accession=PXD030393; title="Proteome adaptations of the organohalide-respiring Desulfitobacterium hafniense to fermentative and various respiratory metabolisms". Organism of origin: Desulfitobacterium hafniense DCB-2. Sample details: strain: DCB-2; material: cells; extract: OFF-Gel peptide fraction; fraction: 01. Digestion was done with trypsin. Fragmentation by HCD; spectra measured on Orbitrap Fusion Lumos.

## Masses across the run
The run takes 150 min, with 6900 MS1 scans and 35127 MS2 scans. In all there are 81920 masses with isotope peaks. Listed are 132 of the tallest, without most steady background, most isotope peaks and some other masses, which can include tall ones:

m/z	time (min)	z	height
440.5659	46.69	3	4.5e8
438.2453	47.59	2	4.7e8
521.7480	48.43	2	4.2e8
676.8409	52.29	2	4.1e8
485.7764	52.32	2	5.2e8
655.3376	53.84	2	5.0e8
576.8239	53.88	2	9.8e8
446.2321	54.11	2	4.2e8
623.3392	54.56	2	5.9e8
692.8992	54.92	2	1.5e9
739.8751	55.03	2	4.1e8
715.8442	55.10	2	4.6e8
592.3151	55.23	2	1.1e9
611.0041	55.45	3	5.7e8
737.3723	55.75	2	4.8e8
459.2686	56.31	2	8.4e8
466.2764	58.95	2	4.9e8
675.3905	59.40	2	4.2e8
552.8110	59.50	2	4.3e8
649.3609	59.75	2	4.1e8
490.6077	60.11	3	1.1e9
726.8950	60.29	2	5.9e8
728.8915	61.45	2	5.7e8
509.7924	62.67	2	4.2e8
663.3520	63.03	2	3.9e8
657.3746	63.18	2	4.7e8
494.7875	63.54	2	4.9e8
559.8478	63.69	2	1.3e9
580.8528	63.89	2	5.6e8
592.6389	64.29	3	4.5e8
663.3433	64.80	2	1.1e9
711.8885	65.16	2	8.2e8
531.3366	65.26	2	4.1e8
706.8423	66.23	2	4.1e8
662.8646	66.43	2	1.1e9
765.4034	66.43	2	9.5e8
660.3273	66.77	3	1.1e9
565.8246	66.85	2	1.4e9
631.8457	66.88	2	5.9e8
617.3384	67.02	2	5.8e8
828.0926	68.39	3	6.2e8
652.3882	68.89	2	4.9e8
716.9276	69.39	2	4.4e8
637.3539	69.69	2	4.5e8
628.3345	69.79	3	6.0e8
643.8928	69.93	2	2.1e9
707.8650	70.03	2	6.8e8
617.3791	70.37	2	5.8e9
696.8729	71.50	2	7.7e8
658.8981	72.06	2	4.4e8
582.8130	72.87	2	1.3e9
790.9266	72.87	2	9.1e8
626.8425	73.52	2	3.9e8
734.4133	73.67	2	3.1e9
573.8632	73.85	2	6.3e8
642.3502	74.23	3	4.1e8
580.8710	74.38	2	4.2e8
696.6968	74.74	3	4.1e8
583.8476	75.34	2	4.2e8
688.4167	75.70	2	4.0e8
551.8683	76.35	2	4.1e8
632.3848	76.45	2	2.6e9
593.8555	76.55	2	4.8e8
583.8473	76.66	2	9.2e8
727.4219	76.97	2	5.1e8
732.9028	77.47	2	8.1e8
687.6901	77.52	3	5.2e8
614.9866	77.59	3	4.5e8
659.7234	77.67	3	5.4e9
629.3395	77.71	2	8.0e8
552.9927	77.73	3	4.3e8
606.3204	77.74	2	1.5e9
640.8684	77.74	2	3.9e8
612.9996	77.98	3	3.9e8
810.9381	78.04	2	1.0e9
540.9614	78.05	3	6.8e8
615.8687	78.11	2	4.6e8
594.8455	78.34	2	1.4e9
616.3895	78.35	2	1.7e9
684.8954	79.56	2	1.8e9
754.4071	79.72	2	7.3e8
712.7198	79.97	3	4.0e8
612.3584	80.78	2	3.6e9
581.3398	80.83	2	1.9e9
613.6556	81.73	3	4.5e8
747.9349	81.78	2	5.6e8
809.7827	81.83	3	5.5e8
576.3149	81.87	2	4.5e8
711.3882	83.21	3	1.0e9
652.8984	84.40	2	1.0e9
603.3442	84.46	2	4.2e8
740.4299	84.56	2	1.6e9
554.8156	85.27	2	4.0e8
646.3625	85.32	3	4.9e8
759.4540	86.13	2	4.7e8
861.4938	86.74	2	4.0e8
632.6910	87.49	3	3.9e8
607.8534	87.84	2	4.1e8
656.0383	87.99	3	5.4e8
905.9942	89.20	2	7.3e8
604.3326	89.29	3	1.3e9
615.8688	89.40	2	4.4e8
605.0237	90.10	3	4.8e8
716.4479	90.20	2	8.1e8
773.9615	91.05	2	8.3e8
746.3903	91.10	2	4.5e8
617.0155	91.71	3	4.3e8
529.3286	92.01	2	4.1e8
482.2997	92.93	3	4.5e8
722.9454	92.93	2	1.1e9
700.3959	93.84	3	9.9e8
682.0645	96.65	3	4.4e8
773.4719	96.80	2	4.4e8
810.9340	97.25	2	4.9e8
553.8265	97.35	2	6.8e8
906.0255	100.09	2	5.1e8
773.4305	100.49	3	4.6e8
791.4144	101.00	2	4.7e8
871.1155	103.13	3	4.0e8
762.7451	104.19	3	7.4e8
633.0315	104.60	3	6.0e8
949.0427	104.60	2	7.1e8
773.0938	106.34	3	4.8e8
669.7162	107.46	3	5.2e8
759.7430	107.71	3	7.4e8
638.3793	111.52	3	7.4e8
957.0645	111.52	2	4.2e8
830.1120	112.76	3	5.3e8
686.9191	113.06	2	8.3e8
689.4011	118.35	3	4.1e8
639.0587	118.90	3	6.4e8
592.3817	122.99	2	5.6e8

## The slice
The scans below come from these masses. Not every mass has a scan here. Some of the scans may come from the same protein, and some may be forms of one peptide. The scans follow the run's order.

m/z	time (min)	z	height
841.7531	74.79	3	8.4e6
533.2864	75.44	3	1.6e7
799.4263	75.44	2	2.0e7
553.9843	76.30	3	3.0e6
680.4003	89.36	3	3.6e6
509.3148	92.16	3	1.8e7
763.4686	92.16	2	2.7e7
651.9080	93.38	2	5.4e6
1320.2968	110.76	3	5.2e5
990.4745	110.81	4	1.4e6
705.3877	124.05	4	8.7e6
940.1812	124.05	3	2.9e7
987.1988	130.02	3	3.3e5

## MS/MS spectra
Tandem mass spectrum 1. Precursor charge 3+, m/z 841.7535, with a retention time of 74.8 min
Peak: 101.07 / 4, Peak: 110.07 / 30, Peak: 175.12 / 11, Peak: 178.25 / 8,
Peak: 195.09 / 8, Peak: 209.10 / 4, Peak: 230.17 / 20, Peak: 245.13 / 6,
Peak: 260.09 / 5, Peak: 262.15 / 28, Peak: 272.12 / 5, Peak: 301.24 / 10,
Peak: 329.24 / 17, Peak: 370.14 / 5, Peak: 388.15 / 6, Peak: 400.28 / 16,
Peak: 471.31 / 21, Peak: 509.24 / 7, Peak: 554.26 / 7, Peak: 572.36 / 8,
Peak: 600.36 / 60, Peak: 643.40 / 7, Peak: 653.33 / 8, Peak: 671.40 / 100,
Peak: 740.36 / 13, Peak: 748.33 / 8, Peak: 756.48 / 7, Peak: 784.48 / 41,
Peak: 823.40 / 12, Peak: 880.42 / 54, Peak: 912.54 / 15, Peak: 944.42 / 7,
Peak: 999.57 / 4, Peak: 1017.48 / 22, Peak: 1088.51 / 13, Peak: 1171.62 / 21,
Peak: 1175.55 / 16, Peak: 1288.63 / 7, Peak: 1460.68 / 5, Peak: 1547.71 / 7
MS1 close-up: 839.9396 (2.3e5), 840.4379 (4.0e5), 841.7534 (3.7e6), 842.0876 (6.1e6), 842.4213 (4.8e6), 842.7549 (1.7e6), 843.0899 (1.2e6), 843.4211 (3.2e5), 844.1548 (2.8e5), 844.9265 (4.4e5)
Fragment annotation:
* 175.12 = y1
* 262.15 = y2
* 554.26 = y4
* 653.33 = y5
* 740.36 = y6
* 944.42 = y8
* 329.24 = b1
* 400.28 = b2
* 471.31 = b3
* 600.36 = b4
* 671.40 = b5
* 784.48 = b6
* 912.54 = b7
* 999.57 = b8
* 1171.62 = b10
* 245.13 = y2-NH3
* 823.40 = y7-CH4SO
* 880.42 = y8-CH4SO
* 1017.48 = y9-CH4SO
* 1088.51 = y10-CH4SO
* 1175.55 = y11-CH4SO
* 1288.63 = y12-CH4SO
* 1460.68 = y14-CH4SO
* 1547.71 = y15-CH4SO
* 301.24 = a1
* 572.36 = a4
* 643.40 = a5
* 756.48 = a6
* 195.09 = internal-HG
* 209.10 = internal-AH
* 260.09 = internal-SGD
* 272.12 = internal-AAE
* 388.15 = internal-QSGD
* 101.07 = immonium Q
* 110.07 = immonium H
* 230.17 = whole tag
Candidates, best first:
1. [TMT6plex]-VAAEAIQSGDLSAHGM[Oxidation]SVYESR | 99%
Source protein: Electron-transferring-flavoprotein dehydrogenase (Dhaf_2774, B8FX79)

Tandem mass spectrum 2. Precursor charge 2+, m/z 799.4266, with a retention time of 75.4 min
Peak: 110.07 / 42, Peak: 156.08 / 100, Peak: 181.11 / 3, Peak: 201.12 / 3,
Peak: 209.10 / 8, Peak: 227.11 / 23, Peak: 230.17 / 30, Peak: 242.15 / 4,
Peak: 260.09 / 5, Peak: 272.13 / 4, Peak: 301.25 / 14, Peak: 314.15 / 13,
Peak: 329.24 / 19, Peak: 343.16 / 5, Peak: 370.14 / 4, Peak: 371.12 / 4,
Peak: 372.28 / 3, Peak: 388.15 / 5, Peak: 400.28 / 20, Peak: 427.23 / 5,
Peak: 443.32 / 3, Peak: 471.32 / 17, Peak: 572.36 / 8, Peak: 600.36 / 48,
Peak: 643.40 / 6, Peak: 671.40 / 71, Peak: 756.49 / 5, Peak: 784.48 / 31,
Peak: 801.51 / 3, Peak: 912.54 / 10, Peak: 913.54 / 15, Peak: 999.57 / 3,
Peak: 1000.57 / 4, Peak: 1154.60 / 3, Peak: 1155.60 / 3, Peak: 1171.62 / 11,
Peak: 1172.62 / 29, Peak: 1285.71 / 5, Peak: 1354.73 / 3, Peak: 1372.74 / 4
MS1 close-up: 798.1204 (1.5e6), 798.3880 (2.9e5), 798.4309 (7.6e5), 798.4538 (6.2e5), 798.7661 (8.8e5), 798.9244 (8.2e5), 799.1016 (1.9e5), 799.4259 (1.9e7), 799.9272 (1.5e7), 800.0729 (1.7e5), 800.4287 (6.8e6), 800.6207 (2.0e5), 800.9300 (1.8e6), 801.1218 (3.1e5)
Compared with scan 1, this peptide measures about 925.40 Da lighter. Recurring here: scan 1's b2, b3, b4, b5, b6, b7, b8 and b10.
Fragment annotation:
* 156.08 = y1
* 227.11 = y2
* 314.15 = y3
* 427.23 = y4
* 329.24 = b1
* 400.28 = b2
* 471.32 = b3
* 600.36 = b4
* 671.40 = b5
* 784.48 = b6
* 912.54 = b7
* 999.57 = b8
* 1171.62 = b10
* 209.10 = y2-H2O
* 1154.60 = b10-NH3
* 301.25 = a1
* 372.28 = a2
* 443.32 = a3
* 572.36 = a4
* 643.40 = a5
* 756.49 = a6
* 201.12 = internal-LS
* 242.15 = internal-IQ
* 260.09 = internal-SGD
* 272.13 = internal-AAE
* 343.16 = internal-AAEA
* 388.15 = internal-QSGD
* 110.07 = immonium H
* 230.17 = whole tag
Candidates, best first:
1. [TMT6plex]-VAAEAIQSGDLSAH | 99%
Source protein: Electron-transferring-flavoprotein dehydrogenase (Dhaf_2774, B8FX79)

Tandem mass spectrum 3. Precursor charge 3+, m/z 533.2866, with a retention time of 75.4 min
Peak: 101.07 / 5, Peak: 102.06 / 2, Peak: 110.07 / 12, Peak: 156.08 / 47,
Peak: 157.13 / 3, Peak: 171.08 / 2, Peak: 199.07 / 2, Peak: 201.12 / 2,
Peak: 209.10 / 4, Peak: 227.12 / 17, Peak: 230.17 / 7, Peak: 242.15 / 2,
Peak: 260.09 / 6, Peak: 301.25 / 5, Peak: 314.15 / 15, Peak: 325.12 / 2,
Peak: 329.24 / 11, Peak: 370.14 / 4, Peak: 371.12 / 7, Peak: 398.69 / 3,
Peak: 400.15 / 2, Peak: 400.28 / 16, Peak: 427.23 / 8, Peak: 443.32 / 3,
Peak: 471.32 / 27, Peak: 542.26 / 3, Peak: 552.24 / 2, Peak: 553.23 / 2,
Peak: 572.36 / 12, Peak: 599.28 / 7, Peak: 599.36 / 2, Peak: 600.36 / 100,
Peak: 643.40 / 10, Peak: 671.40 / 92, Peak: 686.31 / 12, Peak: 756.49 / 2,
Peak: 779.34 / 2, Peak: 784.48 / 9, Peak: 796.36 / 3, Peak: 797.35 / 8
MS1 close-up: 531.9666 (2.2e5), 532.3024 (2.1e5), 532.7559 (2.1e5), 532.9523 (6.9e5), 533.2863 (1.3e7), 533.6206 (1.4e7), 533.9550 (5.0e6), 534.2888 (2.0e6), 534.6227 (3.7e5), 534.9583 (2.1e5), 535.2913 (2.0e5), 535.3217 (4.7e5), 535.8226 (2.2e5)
Same neutral mass as scan 2, at another charge and at about the same time. The peaks in common include scan 2's b3, b4, b5, b6, y1, y2, y3 and y4.
Fragment annotation:
* 156.08 = y1
* 227.12 = y2
* 314.15 = y3
* 427.23 = y4
* 542.26 = y5
* 599.28 = y6
* 686.31 = y7
* 329.24 = b1
* 400.28 = b2
* 471.32 = b3
* 600.36 = b4
* 671.40 = b5
* 784.48 = b6
* 209.10 = y2-H2O
* 796.36 = y8-H2O
* 797.35 = y8-NH3
* 398.69 = y8-H2O++
* 301.25 = a1
* 443.32 = a3
* 572.36 = a4
* 643.40 = a5
* 756.49 = a6
* 201.12 = internal-LS
* 242.15 = internal-IQ
* 260.09 = internal-SGD
* 101.07 = immonium Q
* 102.06 = immonium E
* 110.07 = immonium H
* 230.17 = whole tag
Candidates, best first:
1. [TMT6plex]-VAAEAIQSGDLSAH | 99%
Source protein: Electron-transferring-flavoprotein dehydrogenase (Dhaf_2774, B8FX79)

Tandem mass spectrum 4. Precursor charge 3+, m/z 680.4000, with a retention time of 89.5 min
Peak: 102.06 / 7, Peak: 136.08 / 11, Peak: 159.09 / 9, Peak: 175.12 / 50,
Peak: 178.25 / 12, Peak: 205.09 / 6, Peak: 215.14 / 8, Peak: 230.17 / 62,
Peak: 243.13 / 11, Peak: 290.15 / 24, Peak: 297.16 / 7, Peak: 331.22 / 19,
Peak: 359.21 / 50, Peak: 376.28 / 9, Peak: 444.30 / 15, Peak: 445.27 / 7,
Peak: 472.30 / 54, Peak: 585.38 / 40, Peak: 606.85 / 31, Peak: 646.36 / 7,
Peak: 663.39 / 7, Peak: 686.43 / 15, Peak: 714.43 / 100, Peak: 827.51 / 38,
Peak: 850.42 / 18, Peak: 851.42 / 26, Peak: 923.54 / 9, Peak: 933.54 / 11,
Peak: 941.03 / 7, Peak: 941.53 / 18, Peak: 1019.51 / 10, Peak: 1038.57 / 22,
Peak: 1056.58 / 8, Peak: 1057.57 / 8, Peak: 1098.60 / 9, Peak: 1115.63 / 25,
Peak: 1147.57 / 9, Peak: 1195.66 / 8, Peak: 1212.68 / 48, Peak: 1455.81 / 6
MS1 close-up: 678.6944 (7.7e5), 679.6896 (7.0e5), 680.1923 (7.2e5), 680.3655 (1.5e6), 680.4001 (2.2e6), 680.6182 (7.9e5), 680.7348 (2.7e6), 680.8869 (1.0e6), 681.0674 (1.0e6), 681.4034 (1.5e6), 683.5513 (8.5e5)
Fragment annotation:
* 175.12 = y1
* 290.15 = y2
* 445.27 = y5++
* 1115.63 = y7
* 1212.68 = y8
* 606.85 = y8++
* 663.39 = y9++
* 359.21 = b1
* 472.30 = b2
* 585.38 = b3
* 714.43 = b4
* 827.51 = b5
* 1098.60 = y7-NH3
* 1195.66 = y8-NH3
* 331.22 = a1
* 444.30 = a2
* 686.43 = a4
* 215.14 = internal-IE-CO
* 243.13 = internal-IE
* 923.54 = internal-PPEK[TMT6plex]IE
* 102.06 = immonium E
* 230.17 = whole tag
Candidates, best first:
1. [TMT6plex]-EIIELPPEK[TMT6plex]IEDR | 99%
Source protein: Electron-transferring-flavoprotein dehydrogenase (Dhaf_2774, B8FX79)

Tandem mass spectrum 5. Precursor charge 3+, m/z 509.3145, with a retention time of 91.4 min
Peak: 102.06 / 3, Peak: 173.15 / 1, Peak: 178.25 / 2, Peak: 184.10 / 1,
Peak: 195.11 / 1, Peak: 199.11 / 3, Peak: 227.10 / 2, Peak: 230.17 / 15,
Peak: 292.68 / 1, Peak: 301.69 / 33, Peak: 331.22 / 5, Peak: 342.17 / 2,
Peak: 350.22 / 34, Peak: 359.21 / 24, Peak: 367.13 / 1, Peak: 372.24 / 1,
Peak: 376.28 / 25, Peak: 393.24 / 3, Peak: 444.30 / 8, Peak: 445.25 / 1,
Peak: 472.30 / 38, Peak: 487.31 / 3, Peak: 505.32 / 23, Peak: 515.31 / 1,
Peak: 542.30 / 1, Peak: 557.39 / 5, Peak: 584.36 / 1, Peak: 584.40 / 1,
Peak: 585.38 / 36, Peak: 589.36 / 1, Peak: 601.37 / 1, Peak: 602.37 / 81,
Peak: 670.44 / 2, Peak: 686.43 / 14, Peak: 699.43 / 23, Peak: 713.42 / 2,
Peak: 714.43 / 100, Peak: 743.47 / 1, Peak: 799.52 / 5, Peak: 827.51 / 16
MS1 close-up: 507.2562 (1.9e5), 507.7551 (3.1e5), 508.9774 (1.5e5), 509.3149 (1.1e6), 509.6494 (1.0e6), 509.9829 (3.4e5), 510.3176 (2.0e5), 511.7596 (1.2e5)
Against scan 4, the neutral mass is about 513.26 Da lighter. The peaks in common include scan 4's b1, b2, b3, b4 and b5. Shifted by that mass, divided by the ion's charge: scan 4's y7 to 602.37 (y3 here), y8 to 699.43 (y4 here), y8++ to 350.22 (y4++ here).
Fragment annotation:
* 376.28 = y1
* 505.32 = y2
* 602.37 = y3
* 301.69 = y3++
* 699.43 = y4
* 350.22 = y4++
* 584.36 = y8++
* 359.21 = b1
* 472.30 = b2
* 585.38 = b3
* 714.43 = b4
* 827.51 = b5
* 487.31 = y2-H2O
* 292.68 = y3-H2O++
* 331.22 = a1
* 444.30 = a2
* 557.39 = a3
* 686.43 = a4
* 799.52 = a5
* 195.11 = internal-PP
* 199.11 = internal-PE-CO
* 227.10 = internal-PE
* 102.06 = immonium E
* 230.17 = whole tag
Candidates, best first:
1. [TMT6plex]-EIIELPPEK[TMT6plex] | 99%
Source protein: Electron-transferring-flavoprotein dehydrogenase (Dhaf_2774, B8FX79)

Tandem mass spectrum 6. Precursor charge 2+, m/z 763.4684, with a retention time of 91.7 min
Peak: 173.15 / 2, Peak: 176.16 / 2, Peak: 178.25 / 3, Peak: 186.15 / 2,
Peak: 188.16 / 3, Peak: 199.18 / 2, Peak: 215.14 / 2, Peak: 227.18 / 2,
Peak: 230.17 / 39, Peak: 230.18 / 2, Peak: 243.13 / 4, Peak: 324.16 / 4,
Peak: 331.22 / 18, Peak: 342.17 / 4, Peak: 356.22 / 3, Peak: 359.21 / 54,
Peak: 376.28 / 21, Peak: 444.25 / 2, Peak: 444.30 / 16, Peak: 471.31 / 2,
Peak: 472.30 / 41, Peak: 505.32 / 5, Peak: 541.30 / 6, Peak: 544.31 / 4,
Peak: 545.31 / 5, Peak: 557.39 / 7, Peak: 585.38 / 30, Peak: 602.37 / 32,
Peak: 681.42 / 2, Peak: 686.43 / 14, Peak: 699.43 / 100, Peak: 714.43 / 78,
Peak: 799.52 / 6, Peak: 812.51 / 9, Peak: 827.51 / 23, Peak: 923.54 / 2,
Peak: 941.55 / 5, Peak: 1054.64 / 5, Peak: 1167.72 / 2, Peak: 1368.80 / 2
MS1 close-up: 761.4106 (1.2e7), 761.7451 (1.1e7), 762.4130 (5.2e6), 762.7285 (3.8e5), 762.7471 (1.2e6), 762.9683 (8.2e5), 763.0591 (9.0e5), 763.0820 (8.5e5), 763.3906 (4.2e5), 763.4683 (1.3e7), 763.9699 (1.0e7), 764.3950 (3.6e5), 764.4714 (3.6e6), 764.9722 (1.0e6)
The same neutral mass as scan 5, in a different charge state and at about the same time. Recurring here: scan 5's b2, b3, b4, b5, y1, y2, y3 and y4.
Fragment annotation:
* 376.28 = y1
* 505.32 = y2
* 602.37 = y3
* 699.43 = y4
* 812.51 = y5
* 941.55 = y6
* 1054.64 = y7
* 1167.72 = y8
* 359.21 = b1
* 472.30 = b2
* 585.38 = b3
* 714.43 = b4
* 827.51 = b5
* 681.42 = y4-H2O
* 923.54 = y6-H2O
* 331.22 = a1
* 444.30 = a2
* 557.39 = a3
* 686.43 = a4
* 799.52 = a5
* 199.18 = internal-II-CO
* 215.14 = internal-IE-CO
* 227.18 = internal-II
* 243.13 = internal-IE
* 324.16 = internal-PPE
* 356.22 = internal-IIE
* 230.17 = whole tag
Candidates, best first:
1. [TMT6plex]-EIIELPPEK[TMT6plex] | 99%
Source protein: Electron-transferring-flavoprotein dehydrogenase (Dhaf_2774, B8FX79)

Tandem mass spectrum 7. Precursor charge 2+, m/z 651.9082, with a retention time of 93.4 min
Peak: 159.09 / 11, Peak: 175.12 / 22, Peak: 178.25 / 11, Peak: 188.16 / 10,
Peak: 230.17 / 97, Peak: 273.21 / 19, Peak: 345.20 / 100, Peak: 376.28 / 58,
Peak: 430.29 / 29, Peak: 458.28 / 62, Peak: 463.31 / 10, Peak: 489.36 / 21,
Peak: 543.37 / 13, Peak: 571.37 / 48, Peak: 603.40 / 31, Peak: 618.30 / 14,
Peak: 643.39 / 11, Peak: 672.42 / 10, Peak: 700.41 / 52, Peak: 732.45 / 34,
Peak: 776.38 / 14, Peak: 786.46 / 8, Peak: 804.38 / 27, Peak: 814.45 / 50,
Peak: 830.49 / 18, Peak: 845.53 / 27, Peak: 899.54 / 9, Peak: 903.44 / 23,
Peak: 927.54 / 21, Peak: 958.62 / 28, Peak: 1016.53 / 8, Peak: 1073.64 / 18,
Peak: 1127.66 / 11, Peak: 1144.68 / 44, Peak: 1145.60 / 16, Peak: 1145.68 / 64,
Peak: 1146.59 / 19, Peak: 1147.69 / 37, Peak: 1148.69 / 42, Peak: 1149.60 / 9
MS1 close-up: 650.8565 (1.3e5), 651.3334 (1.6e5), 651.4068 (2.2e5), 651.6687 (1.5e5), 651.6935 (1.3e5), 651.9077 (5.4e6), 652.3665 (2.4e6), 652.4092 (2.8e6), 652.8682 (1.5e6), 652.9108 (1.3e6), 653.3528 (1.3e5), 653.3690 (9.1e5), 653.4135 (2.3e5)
Fragment annotation:
* 376.28 = y1
* 489.36 = y2
* 603.40 = y3
* 732.45 = y4
* 845.53 = y5
* 958.62 = y6
* 345.20 = b1
* 458.28 = b2
* 571.37 = b3
* 700.41 = b4
* 814.45 = b5
* 927.54 = b6
* 430.29 = a2
* 543.37 = a3
* 672.42 = a4
* 786.46 = a5
* 899.54 = a6
* 643.39 = prec-NH3++
* 230.17 = whole tag
Candidates, best first:
1. [TMT6plex]-DLLENLK[TMT6plex] | 99%
Source protein: Electron-transferring-flavoprotein dehydrogenase (Dhaf_2774, B8FX79)

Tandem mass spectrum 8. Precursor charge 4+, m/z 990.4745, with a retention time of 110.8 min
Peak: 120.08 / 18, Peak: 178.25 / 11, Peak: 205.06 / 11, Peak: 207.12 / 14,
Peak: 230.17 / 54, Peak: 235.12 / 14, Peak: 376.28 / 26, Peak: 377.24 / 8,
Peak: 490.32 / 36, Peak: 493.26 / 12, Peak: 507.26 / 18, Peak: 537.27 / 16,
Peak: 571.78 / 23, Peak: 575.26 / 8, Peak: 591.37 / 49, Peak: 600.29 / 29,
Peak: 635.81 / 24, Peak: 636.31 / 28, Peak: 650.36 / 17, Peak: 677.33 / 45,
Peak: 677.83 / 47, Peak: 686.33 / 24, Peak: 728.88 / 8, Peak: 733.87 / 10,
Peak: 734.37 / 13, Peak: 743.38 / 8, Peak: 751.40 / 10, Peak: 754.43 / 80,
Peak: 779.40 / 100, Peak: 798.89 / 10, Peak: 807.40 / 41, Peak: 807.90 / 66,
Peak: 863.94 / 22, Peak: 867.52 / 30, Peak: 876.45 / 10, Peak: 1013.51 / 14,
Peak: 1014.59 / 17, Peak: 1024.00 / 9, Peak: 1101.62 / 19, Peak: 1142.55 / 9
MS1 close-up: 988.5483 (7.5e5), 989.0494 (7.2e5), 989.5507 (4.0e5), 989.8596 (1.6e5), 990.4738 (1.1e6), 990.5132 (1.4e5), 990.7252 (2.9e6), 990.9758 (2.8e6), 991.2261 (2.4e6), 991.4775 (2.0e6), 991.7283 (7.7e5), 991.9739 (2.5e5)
Fragment annotation:
* 376.28 = y1
* 490.32 = y2
* 591.37 = y3
* 754.43 = y4
* 867.52 = y5
* 1014.59 = y6
* 1101.62 = y7
* 377.24 = b1
* 537.27 = b2
* 650.36 = b3
* 779.40 = b4
* 876.45 = b5
* 1013.51 = b6
* 507.26 = b6++
* 1142.55 = b7
* 571.78 = b7++
* 600.29 = b8++
* 635.81 = b9++
* 686.33 = b10++
* 807.40 = b12++
* 863.94 = b13++
* 677.33 = b10-H2O++
* 733.87 = b11-H2O++
* 751.40 = a4
* 205.06 = internal-GM[Oxidation]
* 207.12 = internal-PH-CO
* 235.12 = internal-PH
* 120.08 = immonium F
* 230.17 = whole tag
* 636.31 = b9++ isotope
* 677.83 = b10-H2O++ isotope
* 734.37 = b11-H2O++ isotope
* 807.90 = b12++ isotope
Candidates, best first:
1. [TMT6plex]-FC[Carbamidomethyl]LEPHEGATIELFGDSTDGM[Oxidation]M[Oxidation]GTSFIYTNK[TMT6plex] | 99%
Source protein: Electron-transferring-flavoprotein dehydrogenase (Dhaf_2774, B8FX79)

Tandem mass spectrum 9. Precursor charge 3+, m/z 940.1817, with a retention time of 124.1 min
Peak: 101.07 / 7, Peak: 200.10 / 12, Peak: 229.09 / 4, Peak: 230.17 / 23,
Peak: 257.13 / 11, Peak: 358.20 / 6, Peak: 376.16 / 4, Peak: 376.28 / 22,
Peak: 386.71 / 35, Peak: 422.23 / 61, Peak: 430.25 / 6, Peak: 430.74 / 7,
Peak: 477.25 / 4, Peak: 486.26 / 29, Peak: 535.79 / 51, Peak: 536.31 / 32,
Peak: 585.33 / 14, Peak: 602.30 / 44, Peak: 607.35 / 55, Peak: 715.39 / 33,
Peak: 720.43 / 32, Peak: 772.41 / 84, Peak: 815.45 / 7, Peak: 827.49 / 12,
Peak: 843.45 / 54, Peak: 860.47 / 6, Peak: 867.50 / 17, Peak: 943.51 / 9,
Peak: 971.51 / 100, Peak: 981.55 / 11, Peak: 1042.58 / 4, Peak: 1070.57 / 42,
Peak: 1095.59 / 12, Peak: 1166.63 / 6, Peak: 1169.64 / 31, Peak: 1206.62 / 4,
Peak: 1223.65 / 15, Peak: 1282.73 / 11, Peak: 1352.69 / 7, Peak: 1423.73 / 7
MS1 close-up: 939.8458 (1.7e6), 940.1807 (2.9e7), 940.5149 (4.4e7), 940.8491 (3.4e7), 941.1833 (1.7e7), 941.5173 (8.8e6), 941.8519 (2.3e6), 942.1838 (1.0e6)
Fragment annotation:
* 376.28 = y1
* 536.31 = y2
* 607.35 = y3
* 720.43 = y4
* 867.50 = y5
* 981.55 = y6
* 1095.59 = y7
* 1166.63 = y8
* 1223.65 = y9
* 1352.69 = y10
* 1423.73 = y11
* 430.25 = b2
* 602.30 = b4
* 715.39 = b5
* 772.41 = b6
* 843.45 = b7
* 971.51 = b8
* 1070.57 = b9
* 1169.64 = b10
* 1282.73 = b11
* 1206.62 = y9-NH3
* 815.45 = a7
* 943.51 = a8
* 1042.58 = a9
* 200.10 = internal-AQ
* 229.09 = internal-NN
* 257.13 = internal-GAQ
* 376.16 = internal-NNF
* 101.07 = immonium Q
* 230.17 = whole tag
Candidates, best first:
1. [TMT6plex]-AEGDLGAQVVILAEGANNFLAC[Carbamidomethyl]K[TMT6plex] | 99%
Source protein: Electron-transferring-flavoprotein dehydrogenase (Dhaf_2774, B8FX79)

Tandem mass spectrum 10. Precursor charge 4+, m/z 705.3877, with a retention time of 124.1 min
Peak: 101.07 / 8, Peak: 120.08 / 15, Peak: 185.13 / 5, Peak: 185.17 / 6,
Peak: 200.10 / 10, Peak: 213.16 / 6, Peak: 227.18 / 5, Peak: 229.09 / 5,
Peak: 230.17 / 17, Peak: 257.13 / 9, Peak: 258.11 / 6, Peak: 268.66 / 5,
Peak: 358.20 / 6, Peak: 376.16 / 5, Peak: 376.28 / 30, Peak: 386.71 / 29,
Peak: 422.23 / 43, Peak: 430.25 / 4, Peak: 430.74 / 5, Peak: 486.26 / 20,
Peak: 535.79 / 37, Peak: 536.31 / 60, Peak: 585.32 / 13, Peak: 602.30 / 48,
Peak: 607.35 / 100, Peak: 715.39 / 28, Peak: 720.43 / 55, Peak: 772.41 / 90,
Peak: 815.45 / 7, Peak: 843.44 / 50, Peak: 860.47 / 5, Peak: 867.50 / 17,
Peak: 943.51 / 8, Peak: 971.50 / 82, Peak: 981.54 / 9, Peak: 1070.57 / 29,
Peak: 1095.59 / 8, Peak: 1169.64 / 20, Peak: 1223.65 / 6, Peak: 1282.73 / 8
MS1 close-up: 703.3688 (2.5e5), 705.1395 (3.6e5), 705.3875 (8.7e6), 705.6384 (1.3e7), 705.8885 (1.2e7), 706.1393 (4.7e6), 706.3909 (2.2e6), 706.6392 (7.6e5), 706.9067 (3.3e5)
Same neutral mass as scan 9, in a different charge state and at about the same time. The peaks in common include that scan's y1, y2, y3, y4, y5, y6, y7 and y9.
Fragment annotation:
* 376.28 = y1
* 536.31 = y2
* 268.66 = y2++
* 607.35 = y3
* 720.43 = y4
* 867.50 = y5
* 981.54 = y6
* 1095.59 = y7
* 1223.65 = y9
* 430.25 = b2
* 602.30 = b4
* 715.39 = b5
* 772.41 = b6
* 843.44 = b7
* 971.50 = b8
* 1070.57 = b9
* 1169.64 = b10
* 1282.73 = b11
* 815.45 = a7
* 943.51 = a8
* 185.13 = internal-LA
* 185.17 = internal-VI-CO
* 200.10 = internal-AQ
* 213.16 = internal-VI
* 227.18 = internal-IL
* 229.09 = internal-NN
* 257.13 = internal-GAQ
* 258.11 = internal-AEG
* 376.16 = internal-NNF
* 101.07 = immonium Q
* 120.08 = immonium F
* 230.17 = whole tag
Candidates, best first:
1. [TMT6plex]-AEGDLGAQVVILAEGANNFLAC[Carbamidomethyl]K[TMT6plex] | 99%
Source protein: Electron-transferring-flavoprotein dehydrogenase (Dhaf_2774, B8FX79)

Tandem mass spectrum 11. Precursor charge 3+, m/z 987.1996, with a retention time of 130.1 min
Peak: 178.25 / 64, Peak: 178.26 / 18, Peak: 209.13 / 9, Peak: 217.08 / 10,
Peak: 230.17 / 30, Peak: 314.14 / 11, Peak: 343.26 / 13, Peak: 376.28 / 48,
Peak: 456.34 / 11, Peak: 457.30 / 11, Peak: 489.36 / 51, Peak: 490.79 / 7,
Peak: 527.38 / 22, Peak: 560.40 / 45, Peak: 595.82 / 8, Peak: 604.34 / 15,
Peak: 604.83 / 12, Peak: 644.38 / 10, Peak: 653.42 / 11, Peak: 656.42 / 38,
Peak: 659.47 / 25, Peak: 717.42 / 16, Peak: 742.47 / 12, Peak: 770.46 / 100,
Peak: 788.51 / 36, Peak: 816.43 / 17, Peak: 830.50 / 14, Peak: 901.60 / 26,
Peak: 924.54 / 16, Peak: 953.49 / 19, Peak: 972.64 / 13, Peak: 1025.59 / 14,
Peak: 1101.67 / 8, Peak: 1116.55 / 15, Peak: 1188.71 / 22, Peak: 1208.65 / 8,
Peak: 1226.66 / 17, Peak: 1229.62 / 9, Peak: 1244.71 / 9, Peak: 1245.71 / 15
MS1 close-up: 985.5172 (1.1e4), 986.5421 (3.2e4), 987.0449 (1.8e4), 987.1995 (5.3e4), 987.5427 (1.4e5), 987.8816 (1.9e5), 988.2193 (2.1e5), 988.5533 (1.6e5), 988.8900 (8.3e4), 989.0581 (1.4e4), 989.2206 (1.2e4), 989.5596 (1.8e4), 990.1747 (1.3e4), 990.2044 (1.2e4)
Fragment annotation:
* 644.38 = y6
* 816.43 = y8
* 953.49 = y9
* 1116.55 = y10
* 1229.62 = y11
* 457.30 = b3
* 604.34 = b4
* 717.42 = b5
* 830.50 = b6
* 653.42 = b5-CH4SO
* 230.17 = whole tag
Candidates, best first:
1. [TMT6plex]-AGVM[Oxidation]IITETLVEDLLYHGDDVVGVR | 90%
Source protein: Electron-transferring-flavoprotein dehydrogenase (Dhaf_2774, B8FX79)

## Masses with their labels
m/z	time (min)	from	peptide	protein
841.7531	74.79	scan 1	[TMT6plex]-VAAEAIQSGDLSAHGM[Oxidation]SVYESR	Electron-transferring-flavoprotein dehydrogenase (B8FX79)
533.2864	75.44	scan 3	[TMT6plex]-VAAEAIQSGDLSAH	Electron-transferring-flavoprotein dehydrogenase (B8FX79)
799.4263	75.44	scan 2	[TMT6plex]-VAAEAIQSGDLSAH	Electron-transferring-flavoprotein dehydrogenase (B8FX79)
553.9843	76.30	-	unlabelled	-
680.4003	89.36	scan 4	[TMT6plex]-EIIELPPEK[TMT6plex]IEDR	Electron-transferring-flavoprotein dehydrogenase (B8FX79)
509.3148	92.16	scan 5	[TMT6plex]-EIIELPPEK[TMT6plex]	Electron-transferring-flavoprotein dehydrogenase (B8FX79)
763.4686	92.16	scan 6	[TMT6plex]-EIIELPPEK[TMT6plex]	Electron-transferring-flavoprotein dehydrogenase (B8FX79)
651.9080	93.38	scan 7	[TMT6plex]-DLLENLK[TMT6plex]	Electron-transferring-flavoprotein dehydrogenase (B8FX79)
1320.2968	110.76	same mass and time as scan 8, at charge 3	[TMT6plex]-FC[Carbamidomethyl]LEPHEGATIELFGDSTDGM[Oxidation]M[Oxidation]GTSFIYTNK[TMT6plex]	Electron-transferring-flavoprotein dehydrogenase (B8FX79)
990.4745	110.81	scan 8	[TMT6plex]-FC[Carbamidomethyl]LEPHEGATIELFGDSTDGM[Oxidation]M[Oxidation]GTSFIYTNK[TMT6plex]	Electron-transferring-flavoprotein dehydrogenase (B8FX79)
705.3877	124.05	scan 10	[TMT6plex]-AEGDLGAQVVILAEGANNFLAC[Carbamidomethyl]K[TMT6plex]	Electron-transferring-flavoprotein dehydrogenase (B8FX79)
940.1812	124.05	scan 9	[TMT6plex]-AEGDLGAQVVILAEGANNFLAC[Carbamidomethyl]K[TMT6plex]	Electron-transferring-flavoprotein dehydrogenase (B8FX79)
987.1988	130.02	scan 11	[TMT6plex]-AGVM[Oxidation]IITETLVEDLLYHGDDVVGVR	Electron-transferring-flavoprotein dehydrogenase (B8FX79)

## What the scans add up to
- Scans 1, 2, 3, 4, 5, 6, 7, 8, 9, 10 and 11: 8 peptides of Electron-transferring-flavoprotein dehydrogenase (Dhaf_2774, B8FX79). These scans cover residues 119-143, 147-169, 187-230, 253-259 and 328-349 of its 430 residues.